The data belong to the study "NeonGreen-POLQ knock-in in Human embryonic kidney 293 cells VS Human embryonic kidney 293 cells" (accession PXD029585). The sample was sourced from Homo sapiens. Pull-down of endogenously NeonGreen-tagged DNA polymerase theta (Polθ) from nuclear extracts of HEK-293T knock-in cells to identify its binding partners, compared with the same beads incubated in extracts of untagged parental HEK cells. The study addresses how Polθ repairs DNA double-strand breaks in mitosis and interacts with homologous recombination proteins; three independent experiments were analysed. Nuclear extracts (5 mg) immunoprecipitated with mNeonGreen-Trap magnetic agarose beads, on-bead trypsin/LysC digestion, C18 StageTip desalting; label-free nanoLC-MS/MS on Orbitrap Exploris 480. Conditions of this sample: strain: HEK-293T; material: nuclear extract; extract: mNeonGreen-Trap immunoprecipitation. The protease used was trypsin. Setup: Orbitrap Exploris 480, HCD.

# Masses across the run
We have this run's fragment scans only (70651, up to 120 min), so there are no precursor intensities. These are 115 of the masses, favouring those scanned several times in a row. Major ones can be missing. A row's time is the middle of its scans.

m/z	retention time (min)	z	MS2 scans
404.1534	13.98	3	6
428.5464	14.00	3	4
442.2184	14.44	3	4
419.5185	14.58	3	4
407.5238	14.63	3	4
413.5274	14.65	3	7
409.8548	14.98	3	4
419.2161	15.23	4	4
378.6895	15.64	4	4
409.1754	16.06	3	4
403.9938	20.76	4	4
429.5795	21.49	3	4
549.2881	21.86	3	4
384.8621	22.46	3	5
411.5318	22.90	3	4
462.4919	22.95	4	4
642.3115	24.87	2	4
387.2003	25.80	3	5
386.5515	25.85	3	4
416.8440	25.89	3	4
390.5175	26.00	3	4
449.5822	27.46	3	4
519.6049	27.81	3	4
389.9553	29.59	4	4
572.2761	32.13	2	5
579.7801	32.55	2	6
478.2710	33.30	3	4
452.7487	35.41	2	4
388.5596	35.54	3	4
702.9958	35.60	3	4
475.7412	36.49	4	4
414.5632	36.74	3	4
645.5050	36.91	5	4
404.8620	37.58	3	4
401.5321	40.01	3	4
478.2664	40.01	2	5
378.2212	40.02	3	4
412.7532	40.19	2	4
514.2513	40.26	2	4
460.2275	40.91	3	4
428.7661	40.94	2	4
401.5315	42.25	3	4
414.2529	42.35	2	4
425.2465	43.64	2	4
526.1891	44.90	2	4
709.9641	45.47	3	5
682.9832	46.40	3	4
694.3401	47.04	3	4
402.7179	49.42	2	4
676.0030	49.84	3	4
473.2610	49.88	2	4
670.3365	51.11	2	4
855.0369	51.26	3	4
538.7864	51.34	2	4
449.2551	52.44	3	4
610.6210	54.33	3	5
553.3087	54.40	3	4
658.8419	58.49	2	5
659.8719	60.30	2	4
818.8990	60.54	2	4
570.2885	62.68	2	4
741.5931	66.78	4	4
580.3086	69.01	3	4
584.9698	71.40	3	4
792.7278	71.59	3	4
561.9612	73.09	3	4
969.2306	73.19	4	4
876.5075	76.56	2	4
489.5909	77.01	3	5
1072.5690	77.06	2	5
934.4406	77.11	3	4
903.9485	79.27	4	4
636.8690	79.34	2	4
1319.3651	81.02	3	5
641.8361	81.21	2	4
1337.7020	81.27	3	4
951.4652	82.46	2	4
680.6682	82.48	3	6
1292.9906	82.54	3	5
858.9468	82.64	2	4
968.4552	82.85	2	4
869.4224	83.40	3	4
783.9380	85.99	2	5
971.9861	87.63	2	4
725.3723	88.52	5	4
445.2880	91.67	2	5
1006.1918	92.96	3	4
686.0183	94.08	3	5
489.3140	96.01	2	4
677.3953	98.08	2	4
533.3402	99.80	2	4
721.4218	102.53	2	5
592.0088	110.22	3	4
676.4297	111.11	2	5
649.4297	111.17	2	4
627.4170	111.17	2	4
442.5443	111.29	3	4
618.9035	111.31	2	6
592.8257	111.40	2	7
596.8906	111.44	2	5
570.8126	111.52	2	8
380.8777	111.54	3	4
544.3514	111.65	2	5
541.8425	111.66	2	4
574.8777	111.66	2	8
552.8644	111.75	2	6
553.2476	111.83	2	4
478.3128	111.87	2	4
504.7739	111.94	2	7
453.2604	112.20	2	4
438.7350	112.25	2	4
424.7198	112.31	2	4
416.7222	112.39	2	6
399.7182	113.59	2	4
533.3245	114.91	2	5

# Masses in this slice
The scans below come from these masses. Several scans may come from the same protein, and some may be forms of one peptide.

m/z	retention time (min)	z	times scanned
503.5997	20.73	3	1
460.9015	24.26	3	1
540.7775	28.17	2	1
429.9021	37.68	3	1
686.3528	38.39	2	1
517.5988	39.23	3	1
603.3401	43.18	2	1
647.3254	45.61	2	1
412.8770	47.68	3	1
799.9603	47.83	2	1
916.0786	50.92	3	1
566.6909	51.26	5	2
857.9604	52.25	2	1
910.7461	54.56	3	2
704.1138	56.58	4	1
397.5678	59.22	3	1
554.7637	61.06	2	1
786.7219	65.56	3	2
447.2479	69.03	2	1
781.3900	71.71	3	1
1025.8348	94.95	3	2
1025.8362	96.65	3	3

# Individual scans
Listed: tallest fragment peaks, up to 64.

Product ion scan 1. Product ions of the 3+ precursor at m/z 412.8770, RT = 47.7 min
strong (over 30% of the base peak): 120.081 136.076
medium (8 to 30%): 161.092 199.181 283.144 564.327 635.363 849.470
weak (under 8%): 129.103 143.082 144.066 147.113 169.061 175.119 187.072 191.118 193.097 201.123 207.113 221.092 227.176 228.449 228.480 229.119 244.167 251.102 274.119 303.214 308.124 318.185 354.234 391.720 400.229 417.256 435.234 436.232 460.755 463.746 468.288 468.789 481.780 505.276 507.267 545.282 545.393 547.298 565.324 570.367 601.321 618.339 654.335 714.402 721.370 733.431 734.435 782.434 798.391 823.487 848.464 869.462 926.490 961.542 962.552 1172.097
Ions assigned:
y(1)	147.11
y(2)	303.21
y(3)	417.26
y(4)	564.33
y(5)	635.36
y(5)(2+)	318.19
y(6)	782.43
y(6)(2+)	391.72
y(7)	869.46
y(7)(2+)	435.23
y(8)	926.49
y(8)(2+)	463.75
y(9)(2+)	545.28
y(1)-18	129.10
y(3)-17	400.23
y(4)-17	547.30
y(5)-17	618.34
a(2)	283.14
internal YG-28	193.10
internal YG	221.09
internal YGS	308.12
F immonium	120.08
Y immonium	136.08
Rank 1: FYGSFAFNRK (99%)

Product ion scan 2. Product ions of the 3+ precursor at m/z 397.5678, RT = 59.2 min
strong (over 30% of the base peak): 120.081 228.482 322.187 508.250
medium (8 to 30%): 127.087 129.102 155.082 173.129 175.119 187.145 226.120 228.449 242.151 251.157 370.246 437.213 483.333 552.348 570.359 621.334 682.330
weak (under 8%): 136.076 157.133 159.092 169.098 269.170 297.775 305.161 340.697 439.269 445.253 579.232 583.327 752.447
Ions assigned:
y(1)	175.12
y(2)	322.19
y(3)	437.21
y(4)	508.25
y(5)	621.33
b(3)	370.25
b(4)	483.33
b(5)	570.36
y(2)-17	305.16
b(5)-18	552.35
internal LQ	242.15
F immonium	120.08
Rank 1: KLQLSLADFR (99%)

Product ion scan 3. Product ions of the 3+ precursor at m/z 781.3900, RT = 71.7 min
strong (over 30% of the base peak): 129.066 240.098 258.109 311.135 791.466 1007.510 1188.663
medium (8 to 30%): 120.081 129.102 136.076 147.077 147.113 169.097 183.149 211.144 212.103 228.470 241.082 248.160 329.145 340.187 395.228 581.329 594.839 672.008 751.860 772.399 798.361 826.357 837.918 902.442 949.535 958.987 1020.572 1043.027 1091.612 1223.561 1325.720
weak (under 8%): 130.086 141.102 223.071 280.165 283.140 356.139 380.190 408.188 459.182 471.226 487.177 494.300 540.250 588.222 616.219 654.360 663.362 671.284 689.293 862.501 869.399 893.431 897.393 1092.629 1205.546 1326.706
Ions assigned:
y(1)	147.11
y(2)	248.16
y(3)	395.23
y(4)	494.30
y(5)	581.33
y(7)	791.47
y(8)	862.50
y(9)	949.54
y(10)	1020.57
y(11)	1091.61
y(12)	1188.66
y(12)(2+)	594.84
y(13)	1325.72
y(13)(2+)	663.36
y(15)(2+)	772.40
y(16)(2+)	837.92
y(17)(2+)	902.44
y(18)(2+)	958.99
y(19)(2+)	1007.51
y(19)(3+)	672.01
y(20)(2+)	1043.03
b(2)	258.11
b(3)	329.15
y(1)-18	129.10
y(1)-17	130.09
y(13)-18(2+)	654.36
y(17)-18(2+)	893.43
b(2)-18	240.10
b(2)-17	241.08
b(3)-18	311.14
b(4)-18	408.19
internal AP-28	141.10
internal AP	169.10
internal PL-28	183.15
internal PL	211.14
internal PLE	340.19
internal SMH	356.14
internal PLEM	471.23
internal MSMH	487.18
F immonium	120.08
Rank 1: EQAPLEMSMHPAASAPLSVFTK (99%)

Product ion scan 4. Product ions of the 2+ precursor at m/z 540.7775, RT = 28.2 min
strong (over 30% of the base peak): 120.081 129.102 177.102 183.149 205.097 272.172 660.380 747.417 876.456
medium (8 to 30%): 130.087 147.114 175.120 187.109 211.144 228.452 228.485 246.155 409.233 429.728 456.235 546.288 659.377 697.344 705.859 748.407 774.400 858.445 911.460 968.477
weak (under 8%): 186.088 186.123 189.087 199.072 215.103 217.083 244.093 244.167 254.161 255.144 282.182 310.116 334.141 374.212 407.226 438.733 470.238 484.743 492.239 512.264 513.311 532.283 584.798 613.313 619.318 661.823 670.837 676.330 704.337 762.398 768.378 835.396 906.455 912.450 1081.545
Ions assigned:
y(1)	147.11
y(3)	407.23
y(5)	660.38
y(6)	747.42
y(6)(2+)	374.21
y(7)	876.46
y(7)(2+)	438.73
y(8)(2+)	512.26
b(2)	205.10
b(3)	334.14
y(1)-18	129.10
y(1)-17	130.09
y(7)-18	858.45
y(7)-18(2+)	429.73
a(2)	177.10
internal ES-28	189.09
internal ES-18	199.07
internal ES	217.08
internal PR	254.16
internal ESPR	470.24
F immonium	120.08
Rank 1: GFESPRPYK (99%)

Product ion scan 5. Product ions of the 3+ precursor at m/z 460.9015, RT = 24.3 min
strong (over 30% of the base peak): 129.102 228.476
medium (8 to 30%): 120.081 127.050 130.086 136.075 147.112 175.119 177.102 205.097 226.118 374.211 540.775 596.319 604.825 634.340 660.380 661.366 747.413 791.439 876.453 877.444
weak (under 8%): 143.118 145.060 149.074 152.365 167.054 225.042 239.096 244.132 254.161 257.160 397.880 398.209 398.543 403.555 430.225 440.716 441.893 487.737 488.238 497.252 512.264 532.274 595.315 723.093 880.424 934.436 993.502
Relative to scan 4, the neutral mass is about 300.14 Da heavier. Shared peaks include scan 4's y(1), y(5), y(6), y(6)(2+), y(7) and y(8)(2+).
Ions assigned:
y(1)	147.11
y(5)	660.38
y(6)	747.41
y(6)(2+)	374.21
y(7)	876.45
y(8)(2+)	512.26
y(9)(2+)	540.78
y(10)(2+)	604.83
y(11)(3+)	441.89
b(9)(2+)	487.74
y(1)-18	129.10
y(1)-17	130.09
a(2)	145.06
F immonium	120.08
Y immonium	136.08
b(9)(2+)+i	488.24
Rank 1: GDKGFESPRPYK (99%)

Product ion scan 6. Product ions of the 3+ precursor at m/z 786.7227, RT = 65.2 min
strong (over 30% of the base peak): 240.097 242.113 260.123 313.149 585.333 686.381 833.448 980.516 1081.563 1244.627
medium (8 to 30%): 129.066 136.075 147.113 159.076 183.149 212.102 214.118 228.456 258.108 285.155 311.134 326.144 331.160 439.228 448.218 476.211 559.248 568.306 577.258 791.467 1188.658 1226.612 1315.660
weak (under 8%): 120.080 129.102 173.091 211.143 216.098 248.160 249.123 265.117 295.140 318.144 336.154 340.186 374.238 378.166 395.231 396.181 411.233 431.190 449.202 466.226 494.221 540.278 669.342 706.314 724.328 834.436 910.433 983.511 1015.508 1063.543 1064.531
Ions assigned:
y(1)	147.11
y(2)	248.16
y(3)	395.23
y(7)	791.47
y(12)	1188.66
y(17)(2+)	910.43
y(19)(2+)	1015.51
b(2)	258.11
y(1)-18	129.10
y(19)-64(2+)	983.51
b(2)-18	240.10
b(3)-18	311.13
F immonium	120.08
Rank 1: EQAPLEM[+15.9949]SMHPAASAPLSVFTK (50%) / EQAPLEMSM[+15.9949]HPAASAPLSVFTK (40%)
The doubt is over which residue is modified.

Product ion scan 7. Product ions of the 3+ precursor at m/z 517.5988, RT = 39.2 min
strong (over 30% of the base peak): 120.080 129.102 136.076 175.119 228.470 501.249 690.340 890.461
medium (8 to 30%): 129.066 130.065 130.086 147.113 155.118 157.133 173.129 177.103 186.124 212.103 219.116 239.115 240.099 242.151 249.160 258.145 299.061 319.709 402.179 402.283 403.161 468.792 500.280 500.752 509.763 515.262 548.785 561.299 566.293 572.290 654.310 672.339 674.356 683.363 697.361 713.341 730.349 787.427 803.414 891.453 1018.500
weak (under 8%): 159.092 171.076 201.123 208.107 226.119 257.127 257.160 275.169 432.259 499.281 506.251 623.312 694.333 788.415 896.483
Ions assigned:
y(1)	147.11
y(3)	432.26
y(4)	561.30
y(5)	690.34
y(6)	803.41
y(7)	890.46
y(8)	1018.50
y(8)(2+)	509.76
y(9)(2+)	566.29
b(2)	257.13
y(1)-18	129.10
y(1)-17	130.09
y(2)-18	258.15
y(5)-18	672.34
y(8)-18(2+)	500.75
y(8)-17(2+)	501.25
b(2)-18	239.12
b(2)-17	240.10
b(3)-18	402.18
b(3)-17	403.16
b(4)-18	515.26
b(6)-18	730.35
b(11)-17(2+)	694.33
internal SI-28	173.13
internal SI	201.12
internal LQ	242.15
Y immonium	136.08
Rank 1: QQYLQSIEEREK (99%)

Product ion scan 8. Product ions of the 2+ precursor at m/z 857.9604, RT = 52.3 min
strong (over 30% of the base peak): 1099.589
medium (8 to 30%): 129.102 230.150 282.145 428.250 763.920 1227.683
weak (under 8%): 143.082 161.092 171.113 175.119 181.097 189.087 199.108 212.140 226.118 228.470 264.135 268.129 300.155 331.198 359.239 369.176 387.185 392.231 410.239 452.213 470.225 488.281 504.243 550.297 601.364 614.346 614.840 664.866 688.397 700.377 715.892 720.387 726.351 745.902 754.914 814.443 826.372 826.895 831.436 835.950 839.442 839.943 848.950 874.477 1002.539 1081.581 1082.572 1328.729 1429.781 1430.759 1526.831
Ions assigned:
y(1)	175.12
y(3)	359.24
y(4)	488.28
y(5)	601.36
y(6)	688.40
y(7)	874.48
y(8)	1002.54
y(9)	1099.59
y(9)(2+)	550.30
y(10)	1227.68
y(10)(2+)	614.35
y(11)	1328.73
y(11)(2+)	664.87
y(12)	1429.78
y(13)	1526.83
y(13)(2+)	763.92
y(14)(2+)	814.44
b(2)	189.09
b(4)	387.19
y(9)-18	1081.58
y(9)-17	1082.57
y(13)-18(2+)	754.91
b(3)-18	268.13
b(4)-18	369.18
b(5)-18	470.23
a(2)	161.09
parent-18(2+)	848.95
internal TP-28	171.11
internal TP-18	181.10
internal TP	199.11
internal TK-18	212.14
internal PQ	226.12
internal TK	230.15
internal TPT-18	282.15
internal TPT	300.16
internal TTK	331.20
internal PTTK	428.25
Rank 1: STPTTKPQWSLELAR (99%)

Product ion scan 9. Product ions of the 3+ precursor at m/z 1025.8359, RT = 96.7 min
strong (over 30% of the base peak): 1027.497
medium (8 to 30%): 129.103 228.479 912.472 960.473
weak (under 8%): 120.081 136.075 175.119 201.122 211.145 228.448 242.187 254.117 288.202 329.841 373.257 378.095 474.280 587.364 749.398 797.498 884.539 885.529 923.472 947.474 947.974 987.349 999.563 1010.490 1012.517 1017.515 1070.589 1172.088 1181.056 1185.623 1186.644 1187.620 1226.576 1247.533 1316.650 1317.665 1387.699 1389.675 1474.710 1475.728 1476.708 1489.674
Ions assigned:
y(1)	175.12
y(2)	288.20
y(3)	474.28
y(4)	587.36
y(6)	797.50
y(7)	884.54
y(8)	999.56
y(9)	1070.59
y(10)	1185.62
y(11)	1316.65
y(12)	1387.70
y(13)	1474.71
b(2)	242.19
b(9)	1012.52
y(21)-18(2+)	1181.06
internal DM[+15.9949]D	378.10
Rank 1: KIPLMNGEEVDM[+15.9949]DLSAMDADSPLLWIR (70%) / KIPLM[+15.9949]NGEEVDMDLSAMDADSPLLWIR (30%)
The doubt is over which residue is modified.

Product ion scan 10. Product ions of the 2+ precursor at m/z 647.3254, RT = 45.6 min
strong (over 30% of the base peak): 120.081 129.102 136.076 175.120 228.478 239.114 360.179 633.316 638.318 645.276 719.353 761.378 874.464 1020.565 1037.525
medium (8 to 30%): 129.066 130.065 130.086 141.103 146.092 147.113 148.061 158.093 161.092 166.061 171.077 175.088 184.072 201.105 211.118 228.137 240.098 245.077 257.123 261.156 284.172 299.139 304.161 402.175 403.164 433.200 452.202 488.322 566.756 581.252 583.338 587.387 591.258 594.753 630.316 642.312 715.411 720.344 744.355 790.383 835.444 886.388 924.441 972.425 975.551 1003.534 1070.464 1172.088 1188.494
Relative to scan 7, this peptide measures about 257.14 Da lighter. The peaks in common include scan 7's b(2). Shifted by that mass: that scan's y(3) to 175.12 (y(1) here), y(4) to 304.16 (y(2) here), y(5) to 433.20 (y(3) here), y(7) to 633.32 (y(5) here), y(8) to 761.38 (y(6) here).
Ions assigned:
y(1)	175.12
y(2)	304.16
y(3)	433.20
y(5)	633.32
y(6)	761.38
y(7)	874.46
y(8)	1037.53
b(2)	257.12
y(1)-17	158.09
y(6)-17	744.36
b(2)-18	239.11
b(2)-17	240.10
b(3)-18	402.18
b(3)-17	403.16
parent-18(2+)	638.32
Y immonium	136.08
Rank 1: QQYLQSIEER (99%)

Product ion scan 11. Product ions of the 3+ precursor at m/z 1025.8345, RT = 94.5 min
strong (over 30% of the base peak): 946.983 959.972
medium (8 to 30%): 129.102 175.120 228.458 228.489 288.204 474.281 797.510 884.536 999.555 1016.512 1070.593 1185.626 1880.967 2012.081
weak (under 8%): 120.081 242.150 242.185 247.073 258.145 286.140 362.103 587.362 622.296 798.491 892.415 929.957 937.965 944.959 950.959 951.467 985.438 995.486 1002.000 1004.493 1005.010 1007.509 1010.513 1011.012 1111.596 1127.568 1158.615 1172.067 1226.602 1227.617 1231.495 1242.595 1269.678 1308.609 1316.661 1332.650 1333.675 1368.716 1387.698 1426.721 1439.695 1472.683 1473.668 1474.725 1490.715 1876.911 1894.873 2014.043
Ions assigned:
y(1)	175.12
y(2)	288.20
y(3)	474.28
y(4)	587.36
y(6)	797.51
y(7)	884.54
y(8)	999.56
y(9)	1070.59
y(10)	1185.63
y(11)	1316.66
y(12)	1387.70
y(13)	1474.73
b(2)	242.19
b(10)	1127.57
b(11)	1242.60
parent-64(3+)	1004.49
internal DMD	362.10
Rank 1: KIPLM[+15.9949]NGEEVDMDLSAMDADSPLLWIR (55%) / KIPLMNGEEVDM[+15.9949]DLSAMDADSPLLWIR (40%)
The doubt is over which residue is modified.

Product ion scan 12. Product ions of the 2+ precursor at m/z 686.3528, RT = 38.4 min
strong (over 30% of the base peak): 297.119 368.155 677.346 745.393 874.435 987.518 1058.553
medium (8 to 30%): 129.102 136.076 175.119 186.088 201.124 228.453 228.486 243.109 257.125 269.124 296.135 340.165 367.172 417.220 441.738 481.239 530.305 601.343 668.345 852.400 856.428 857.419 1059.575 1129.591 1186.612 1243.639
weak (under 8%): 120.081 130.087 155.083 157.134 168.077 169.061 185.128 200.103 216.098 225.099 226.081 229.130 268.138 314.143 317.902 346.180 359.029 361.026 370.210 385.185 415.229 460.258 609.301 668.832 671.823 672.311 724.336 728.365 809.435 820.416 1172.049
Ions assigned:
y(1)	175.12
y(3)	346.18
y(4)	417.22
y(5)	530.31
y(6)	601.34
y(8)	745.39
y(9)	874.44
y(10)	987.52
y(11)	1058.55
y(12)	1129.59
y(13)	1186.61
y(14)	1243.64
b(2)	186.09
b(3)	243.11
b(4)	314.14
b(5)	385.19
y(8)-17	728.37
y(9)-18	856.43
y(9)-17	857.42
b(2)-18	168.08
b(2)-17	169.06
b(3)-18	225.10
b(3)-17	226.08
b(4)-18	296.14
b(4)-17	297.12
b(5)-18	367.17
b(5)-17	368.16
b(6)-17	481.24
b(7)-18	609.30
parent-18(2+)	677.35
internal AL-28	157.13
internal AL	185.13
internal GAA	200.10
internal GSA	216.10
internal GGAA	257.13
internal ALAN	370.21
Rank 1: QGGAALEGSALANGR (99%)

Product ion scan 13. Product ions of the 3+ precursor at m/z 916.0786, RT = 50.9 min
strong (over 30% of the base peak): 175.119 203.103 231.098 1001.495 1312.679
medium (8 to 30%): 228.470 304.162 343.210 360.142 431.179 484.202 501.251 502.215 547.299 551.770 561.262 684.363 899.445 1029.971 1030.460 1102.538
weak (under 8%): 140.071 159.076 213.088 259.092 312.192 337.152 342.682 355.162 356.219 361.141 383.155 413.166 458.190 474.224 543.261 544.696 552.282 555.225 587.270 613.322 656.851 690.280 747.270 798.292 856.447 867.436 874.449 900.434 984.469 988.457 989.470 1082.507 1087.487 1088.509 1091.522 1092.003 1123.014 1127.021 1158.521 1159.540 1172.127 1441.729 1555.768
Ions assigned:
y(1)	175.12
y(3)	343.21
y(5)	547.30
y(6)	684.36
y(6)(2+)	342.68
y(9)	1001.50
y(9)(2+)	501.25
y(10)	1102.54
y(10)(2+)	551.77
y(12)	1312.68
y(12)(2+)	656.85
y(13)	1441.73
y(14)	1555.77
y(20)(2+)	1029.97
y(21)(2+)	1087.49
y(22)(2+)	1123.01
y(23)(2+)	1158.52
b(2)	231.10
b(3)	360.14
b(4)	431.18
b(5)	502.22
y(9)-17	984.47
y(10)-17(2+)	543.26
b(2)-18	213.09
b(4)-18	413.17
b(5)-18	484.20
a(2)	203.10
internal EE	259.09
internal PLT	312.19
Rank 1: TEEAAADGGGGM[+15.9949]QNEPLTPGYHGFPAR (99%)

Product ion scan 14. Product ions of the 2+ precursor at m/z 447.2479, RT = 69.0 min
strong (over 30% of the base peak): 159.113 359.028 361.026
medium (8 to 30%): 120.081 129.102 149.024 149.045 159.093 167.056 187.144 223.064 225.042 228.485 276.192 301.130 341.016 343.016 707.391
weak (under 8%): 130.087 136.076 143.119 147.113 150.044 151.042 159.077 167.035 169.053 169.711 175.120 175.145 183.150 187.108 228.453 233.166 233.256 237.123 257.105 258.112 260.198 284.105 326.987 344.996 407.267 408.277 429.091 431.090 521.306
Ions assigned:
y(1)	147.11
y(2)	260.20
y(3)	407.27
y(4)	521.31
y(5)	707.39
b(2)	187.11
y(1)-18	129.10
y(1)-17	130.09
a(2)	159.11
F immonium	120.08
W immonium	159.09
Rank 1: SVWNFLK (99%)

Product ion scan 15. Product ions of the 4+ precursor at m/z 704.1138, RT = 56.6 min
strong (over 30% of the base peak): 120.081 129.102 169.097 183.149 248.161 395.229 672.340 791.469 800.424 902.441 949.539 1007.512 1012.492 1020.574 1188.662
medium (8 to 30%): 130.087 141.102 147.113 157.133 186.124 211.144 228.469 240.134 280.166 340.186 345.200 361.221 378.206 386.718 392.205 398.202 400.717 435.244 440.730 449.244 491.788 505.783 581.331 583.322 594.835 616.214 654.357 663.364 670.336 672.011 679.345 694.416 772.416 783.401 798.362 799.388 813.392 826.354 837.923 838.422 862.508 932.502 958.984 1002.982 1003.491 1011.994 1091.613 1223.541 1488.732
Compared with scan 3, this peptide measures about 471.28 Da heavier. The peaks in common include that scan's y(12), y(12)(2+), y(13)(2+), y(16)(2+), y(17)(2+), y(18)(2+), y(19)(2+) and y(19)(3+). Moved by the same mass: that scan's b(3) to 800.42 (b(8) here).
Ions assigned:
y(1)	147.11
y(2)	248.16
y(3)	395.23
y(5)	581.33
y(6)	694.42
y(7)	791.47
y(8)	862.51
y(9)	949.54
y(10)	1020.57
y(11)	1091.61
y(12)	1188.66
y(12)(2+)	594.84
y(13)(2+)	663.36
y(16)(2+)	837.92
y(17)(2+)	902.44
y(18)(2+)	958.98
y(19)(2+)	1007.51
y(19)(3+)	672.01
b(2)	186.12
b(8)	800.42
b(8)(2+)	400.72
b(9)(2+)	449.24
b(10)(2+)	505.78
b(13)(2+)	679.35
b(14)	1488.73
b(15)(2+)	813.39
b(20)(2+)	1011.99
y(1)-18	129.10
y(1)-17	130.09
y(3)-17	378.21
y(9)-17	932.50
y(13)-18(2+)	654.36
b(2)-17	169.10
b(6)-18	583.32
b(8)-17	783.40
b(8)-17(2+)	392.21
b(9)-17(2+)	440.73
b(13)-18(2+)	670.34
b(20)-18(2+)	1002.98
internal PL-28	183.15
internal PL	211.14
internal PAA	240.13
internal PLE	340.19
internal PAASA	398.20
F immonium	120.08
y(16)(2+)+i	838.42
b(20)-18(2+)+i	1003.49
b(20)(2+)+i	1012.49
Rank 1: KGTGKEQAPLEMSMHPAASAPLSVFTK (99%)

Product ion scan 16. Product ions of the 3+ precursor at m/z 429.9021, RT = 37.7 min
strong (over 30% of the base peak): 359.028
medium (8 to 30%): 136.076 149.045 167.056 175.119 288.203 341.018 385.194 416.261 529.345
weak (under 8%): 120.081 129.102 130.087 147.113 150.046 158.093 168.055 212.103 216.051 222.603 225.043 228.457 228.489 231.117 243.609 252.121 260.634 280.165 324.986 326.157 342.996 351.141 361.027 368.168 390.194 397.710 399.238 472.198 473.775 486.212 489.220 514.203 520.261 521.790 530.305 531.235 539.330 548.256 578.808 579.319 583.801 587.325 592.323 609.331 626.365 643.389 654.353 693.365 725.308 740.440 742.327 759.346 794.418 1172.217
Ions assigned:
y(1)	175.12
y(2)	288.20
y(3)	416.26
y(4)	529.35
y(5)	643.39
y(6)	740.44
y(8)(2+)	530.31
y(9)(2+)	587.33
b(3)	385.19
b(4)	548.26
b(6)	759.35
y(1)-17	158.09
y(3)-17	399.24
y(5)-17	626.37
y(8)-17(2+)	521.79
y(9)-17(2+)	578.81
b(3)-17	368.17
b(4)-17	531.24
b(6)-17	742.33
a(4)	520.26
Y immonium	136.08
Rank 1: NNRYPNLQLR (99%)

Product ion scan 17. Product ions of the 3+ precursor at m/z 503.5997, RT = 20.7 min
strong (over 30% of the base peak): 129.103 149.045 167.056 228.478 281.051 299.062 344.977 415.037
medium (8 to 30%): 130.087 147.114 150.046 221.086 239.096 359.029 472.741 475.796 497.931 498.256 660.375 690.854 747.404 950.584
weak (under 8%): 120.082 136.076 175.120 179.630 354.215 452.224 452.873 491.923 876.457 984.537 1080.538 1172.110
Against scan 5, this peptide measures about 128.09 Da heavier. Recurring here: that scan's y(1), y(5), y(6) and y(7).
Ions assigned:
y(1)	147.11
y(5)	660.38
y(6)	747.40
y(7)	876.46
y(9)	1080.54
y(12)(2+)	690.85
y(1)-18	129.10
y(1)-17	130.09
parent-17(3+)	497.93
F immonium	120.08
Y immonium	136.08
Rank 1: KGDKGFESPRPYK (90%)

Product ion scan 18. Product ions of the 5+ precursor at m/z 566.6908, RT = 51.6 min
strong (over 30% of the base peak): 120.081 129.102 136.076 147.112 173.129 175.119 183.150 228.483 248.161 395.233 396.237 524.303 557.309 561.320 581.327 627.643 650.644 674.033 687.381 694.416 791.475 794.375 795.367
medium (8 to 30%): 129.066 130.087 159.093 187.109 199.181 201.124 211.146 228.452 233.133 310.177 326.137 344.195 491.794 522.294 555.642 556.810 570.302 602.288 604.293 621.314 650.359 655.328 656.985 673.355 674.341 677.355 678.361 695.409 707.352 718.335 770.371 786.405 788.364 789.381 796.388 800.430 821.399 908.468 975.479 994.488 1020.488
Ions assigned:
y(1)	147.11
y(2)	248.16
y(3)	395.23
y(5)	581.33
y(6)	694.42
y(7)	791.48
y(7)(2+)	396.24
b(4)	344.20
b(8)	800.43
b(11)(2+)	570.30
b(15)(2+)	821.40
b(18)(3+)	627.64
y(1)-18	129.10
y(1)-17	130.09
b(19)-18(2+)	975.48
F immonium	120.08
Rank 1: KGTGKEQAPLEMSM[+15.9949]HPAASAPLSVFTK (45%) / KGTGKEQAPLEM[+15.9949]SMHPAASAPLSVFTK (45%)
The doubt is over which residue is modified.

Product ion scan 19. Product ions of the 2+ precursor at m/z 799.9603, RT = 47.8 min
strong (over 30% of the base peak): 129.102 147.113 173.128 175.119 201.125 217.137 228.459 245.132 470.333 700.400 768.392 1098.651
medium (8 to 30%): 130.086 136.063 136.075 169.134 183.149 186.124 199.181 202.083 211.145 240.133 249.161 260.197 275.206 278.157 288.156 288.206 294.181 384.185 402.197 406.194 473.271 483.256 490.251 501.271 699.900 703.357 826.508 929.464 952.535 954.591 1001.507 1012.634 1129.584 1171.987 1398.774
Ions assigned:
y(1)	147.11
y(2)	260.20
y(4)	470.33
y(7)	826.51
y(8)	954.59
y(10)	1098.65
y(13)	1398.77
y(13)(2+)	699.90
b(2)	201.13
b(3)	288.16
b(4)	402.20
b(5)	501.27
b(11)	1129.58
y(1)-18	129.10
y(1)-17	130.09
b(4)-18	384.19
b(5)-18	483.26
a(2)	173.13
a(5)	473.27
internal PL-28	183.15
internal GK	186.12
internal SN	202.08
internal PL	211.15
y(13)(2+)+i	700.40
Rank 1: SISNVSGKDIQPLIK (99%)

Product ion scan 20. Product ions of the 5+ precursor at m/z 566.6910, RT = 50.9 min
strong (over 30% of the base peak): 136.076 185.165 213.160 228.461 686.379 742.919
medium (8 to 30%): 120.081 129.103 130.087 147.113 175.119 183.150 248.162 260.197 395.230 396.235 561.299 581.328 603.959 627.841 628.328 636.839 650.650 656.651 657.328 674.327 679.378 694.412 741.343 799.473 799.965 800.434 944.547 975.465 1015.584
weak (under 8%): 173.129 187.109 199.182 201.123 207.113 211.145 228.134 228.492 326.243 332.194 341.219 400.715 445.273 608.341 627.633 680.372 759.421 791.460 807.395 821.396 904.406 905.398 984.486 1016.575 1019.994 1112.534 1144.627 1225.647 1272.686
Ions assigned:
y(1)	147.11
y(2)	248.16
y(3)	395.23
y(5)	581.33
y(6)	694.41
y(7)	791.46
y(7)(2+)	396.24
b(8)	800.43
b(8)(2+)	400.72
b(15)(2+)	821.40
b(17)(3+)	603.96
b(18)(3+)	627.63
b(19)(2+)	984.49
b(19)(3+)	656.65
b(20)(2+)	1019.99
y(1)-18	129.10
y(1)-17	130.09
b(5)-17(2+)	228.13
b(11)-18(2+)	561.30
b(19)-18(2+)	975.47
F immonium	120.08
Rank 1: KGTGKEQAPLEMSM[+15.9949]HPAASAPLSVFTK (45%) / KGTGKEQAPLEM[+15.9949]SMHPAASAPLSVFTK (40%)
The doubt is over which residue is modified.

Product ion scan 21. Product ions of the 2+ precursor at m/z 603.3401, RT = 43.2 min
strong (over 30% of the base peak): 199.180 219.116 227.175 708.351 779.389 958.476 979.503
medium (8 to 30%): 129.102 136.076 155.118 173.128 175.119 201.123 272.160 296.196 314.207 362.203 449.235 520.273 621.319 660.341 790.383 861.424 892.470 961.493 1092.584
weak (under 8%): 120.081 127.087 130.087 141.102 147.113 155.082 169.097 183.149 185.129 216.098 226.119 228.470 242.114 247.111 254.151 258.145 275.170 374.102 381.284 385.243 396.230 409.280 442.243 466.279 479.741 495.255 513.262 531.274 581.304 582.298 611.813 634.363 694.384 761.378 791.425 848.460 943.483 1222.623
Ions assigned:
y(1)	147.11
y(2)	275.17
y(3)	362.20
y(4)	449.24
y(5)	520.27
y(6)	621.32
y(7)	708.35
y(8)	779.39
y(9)	892.47
y(10)	979.50
y(11)	1092.58
b(2)	227.18
b(3)	314.21
y(1)-18	129.10
y(1)-17	130.09
y(2)-17	258.15
y(8)-18	761.38
y(10)-18	961.49
b(3)-18	296.20
b(4)-18	409.28
a(2)	199.18
internal LS-28	173.13
internal LA	185.13
internal LS	201.12
internal SQ	216.10
internal SLA-18	254.15
internal SLA	272.16
internal LSLA	385.24
Rank 1: LLSLASTASSQK (99%)
Likely interfering peptide: QDM[+15.9949]PPPGGYGPIDYKR/3 at m/z 602.95, with y(1) 175.12, y(3) 466.28, y(4) 581.30, y(5) 694.38, y(7) 848.46, y(11) 1222.62

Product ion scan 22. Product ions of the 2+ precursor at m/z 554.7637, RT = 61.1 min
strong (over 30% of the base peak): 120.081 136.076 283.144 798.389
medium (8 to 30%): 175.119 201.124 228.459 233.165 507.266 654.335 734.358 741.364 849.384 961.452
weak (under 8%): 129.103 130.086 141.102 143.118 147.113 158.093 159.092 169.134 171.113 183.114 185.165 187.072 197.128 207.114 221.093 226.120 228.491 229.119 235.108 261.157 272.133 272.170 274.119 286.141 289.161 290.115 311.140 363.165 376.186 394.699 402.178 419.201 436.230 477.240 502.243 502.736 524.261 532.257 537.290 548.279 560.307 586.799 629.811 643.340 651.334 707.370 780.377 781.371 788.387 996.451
Compared with scan 1, the neutral mass is about 128.10 Da lighter. Shifted by that mass: that scan's y(2) to 175.12 (y(1) here), y(3) to 289.16 (y(2) here), y(4) to 436.23 (y(3) here), y(5) to 507.27 (y(4) here), y(6) to 654.34 (y(5) here).
Ions assigned:
y(1)	175.12
y(2)	289.16
y(3)	436.23
y(4)	507.27
y(5)	654.34
y(6)	741.36
y(7)	798.39
y(8)	961.45
b(2)	311.14
y(1)-17	158.09
y(2)-17	272.13
y(3)-17	419.20
y(7)-18	780.38
a(2)	283.14
internal SF-28	207.11
internal YG	221.09
internal SF	235.11
internal GSFA	363.17
F immonium	120.08
Y immonium	136.08
Rank 1: FYGSFAFNR (99%)
Likely interfering peptide: LFDWANTSR/2 at m/z 555.27, with b(2) 261.16, b(3) 376.19, y(4) 477.24, y(5) 548.28, y(6) 734.36, y(7) 849.38, y(8) 996.45

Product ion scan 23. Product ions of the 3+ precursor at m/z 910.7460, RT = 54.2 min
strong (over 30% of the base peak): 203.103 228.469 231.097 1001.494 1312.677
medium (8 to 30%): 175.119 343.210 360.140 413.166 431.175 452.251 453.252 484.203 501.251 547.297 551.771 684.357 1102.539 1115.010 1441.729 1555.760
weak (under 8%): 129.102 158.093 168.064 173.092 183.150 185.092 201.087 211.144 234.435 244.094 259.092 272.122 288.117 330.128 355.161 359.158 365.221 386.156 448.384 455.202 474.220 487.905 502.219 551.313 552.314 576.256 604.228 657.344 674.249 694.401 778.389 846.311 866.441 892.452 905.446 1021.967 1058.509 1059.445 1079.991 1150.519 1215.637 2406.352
Compared with scan 13, this peptide measures about 16.00 Da lighter. Shared peaks include scan 13's y(6), y(9), y(9)(2+), y(10), y(10)(2+), y(12), y(13) and y(14). Shifted by that mass, divided by the ion's charge: scan 13's y(20)(2+) to 1021.97, y(22)(2+) to 1115.01, y(23)(2+) to 1150.52.
Ions assigned:
y(1)	175.12
y(3)	343.21
y(5)	547.30
y(6)	684.36
y(9)	1001.49
y(9)(2+)	501.25
y(10)	1102.54
y(10)(2+)	551.77
y(11)	1215.64
y(12)	1312.68
y(13)	1441.73
y(14)	1555.76
y(14)(2+)	778.39
y(20)(2+)	1021.97
y(22)(2+)	1115.01
y(23)(2+)	1150.52
b(2)	231.10
b(3)	360.14
b(4)	431.18
b(5)	502.22
y(1)-17	158.09
b(4)-18	413.17
b(5)-18	484.20
a(2)	203.10
a(5)	474.22
internal EA-28	173.09
internal PL-28	183.15
internal EA	201.09
internal PL	211.14
internal NE	244.09
internal EE	259.09
internal EAA	272.12
internal EEA	330.13
internal PGYH	455.20
Rank 1: TEEAAADGGGGMQNEPLTPGYHGFPAR (99%)

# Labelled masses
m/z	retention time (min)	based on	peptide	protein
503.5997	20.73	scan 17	KGDKGFESPRPYK	TAF2
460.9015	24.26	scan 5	GDKGFESPRPYK	TAF2
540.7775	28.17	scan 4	GFESPRPYK	TAF2
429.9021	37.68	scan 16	NNRYPNLQLR	PUM1
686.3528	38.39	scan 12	QGGAALEGSALANGR	DLX1
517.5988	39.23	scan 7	QQYLQSIEEREK	SDHB
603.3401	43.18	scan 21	LLSLASTASSQK	TAF2
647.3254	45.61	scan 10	QQYLQSIEER	SDHB
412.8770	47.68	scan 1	FYGSFAFNRK	TAF2
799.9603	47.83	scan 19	SISNVSGKDIQPLIK	TAF2
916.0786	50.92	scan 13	TEEAAADGGGGM[+15.9949]QNEPLTPGYHGFPAR	RBFOX2
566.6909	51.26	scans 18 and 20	KGTGKEQAPLEMSM[+15.9949]HPAASAPLSVFTK (site uncertain)	TAF2
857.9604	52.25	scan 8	STPTTKPQWSLELAR	TAF2
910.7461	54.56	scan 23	TEEAAADGGGGMQNEPLTPGYHGFPAR	RBFOX2
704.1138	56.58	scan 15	KGTGKEQAPLEMSMHPAASAPLSVFTK	TAF2
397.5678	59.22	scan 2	KLQLSLADFR	PES1
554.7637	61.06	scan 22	FYGSFAFNR	TAF2
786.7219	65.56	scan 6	EQAPLEM[+15.9949]SMHPAASAPLSVFTK (site uncertain)	TAF2
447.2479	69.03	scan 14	SVWNFLK	PEX3
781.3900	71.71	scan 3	EQAPLEMSMHPAASAPLSVFTK	TAF2
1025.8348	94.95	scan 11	KIPLM[+15.9949]NGEEVDMDLSAMDADSPLLWIR (site uncertain)	TAF2
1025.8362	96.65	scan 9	KIPLMNGEEVDM[+15.9949]DLSAMDADSPLLWIR (site uncertain)	TAF2

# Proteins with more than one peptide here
- Scans 1, 3, 4, 5, 6, 8, 9, 11, 15, 17, 18, 19, 20, 21 and 22: 11 peptides of Transcription initiation factor TFIID subunit 2 (TAF2, Q6P1X5). These scans cover residues 15-27, 476-487, 506-520, 531-540, 603-629 and 1095-1136 of its 1199 residues.
- Scans 7 and 10: 2 peptides of Succinate dehydrogenase [ubiquinone] iron-sulfur subunit, mitochondrial (SDHB, P21912). These scans cover residues 168-179 of its 280 residues.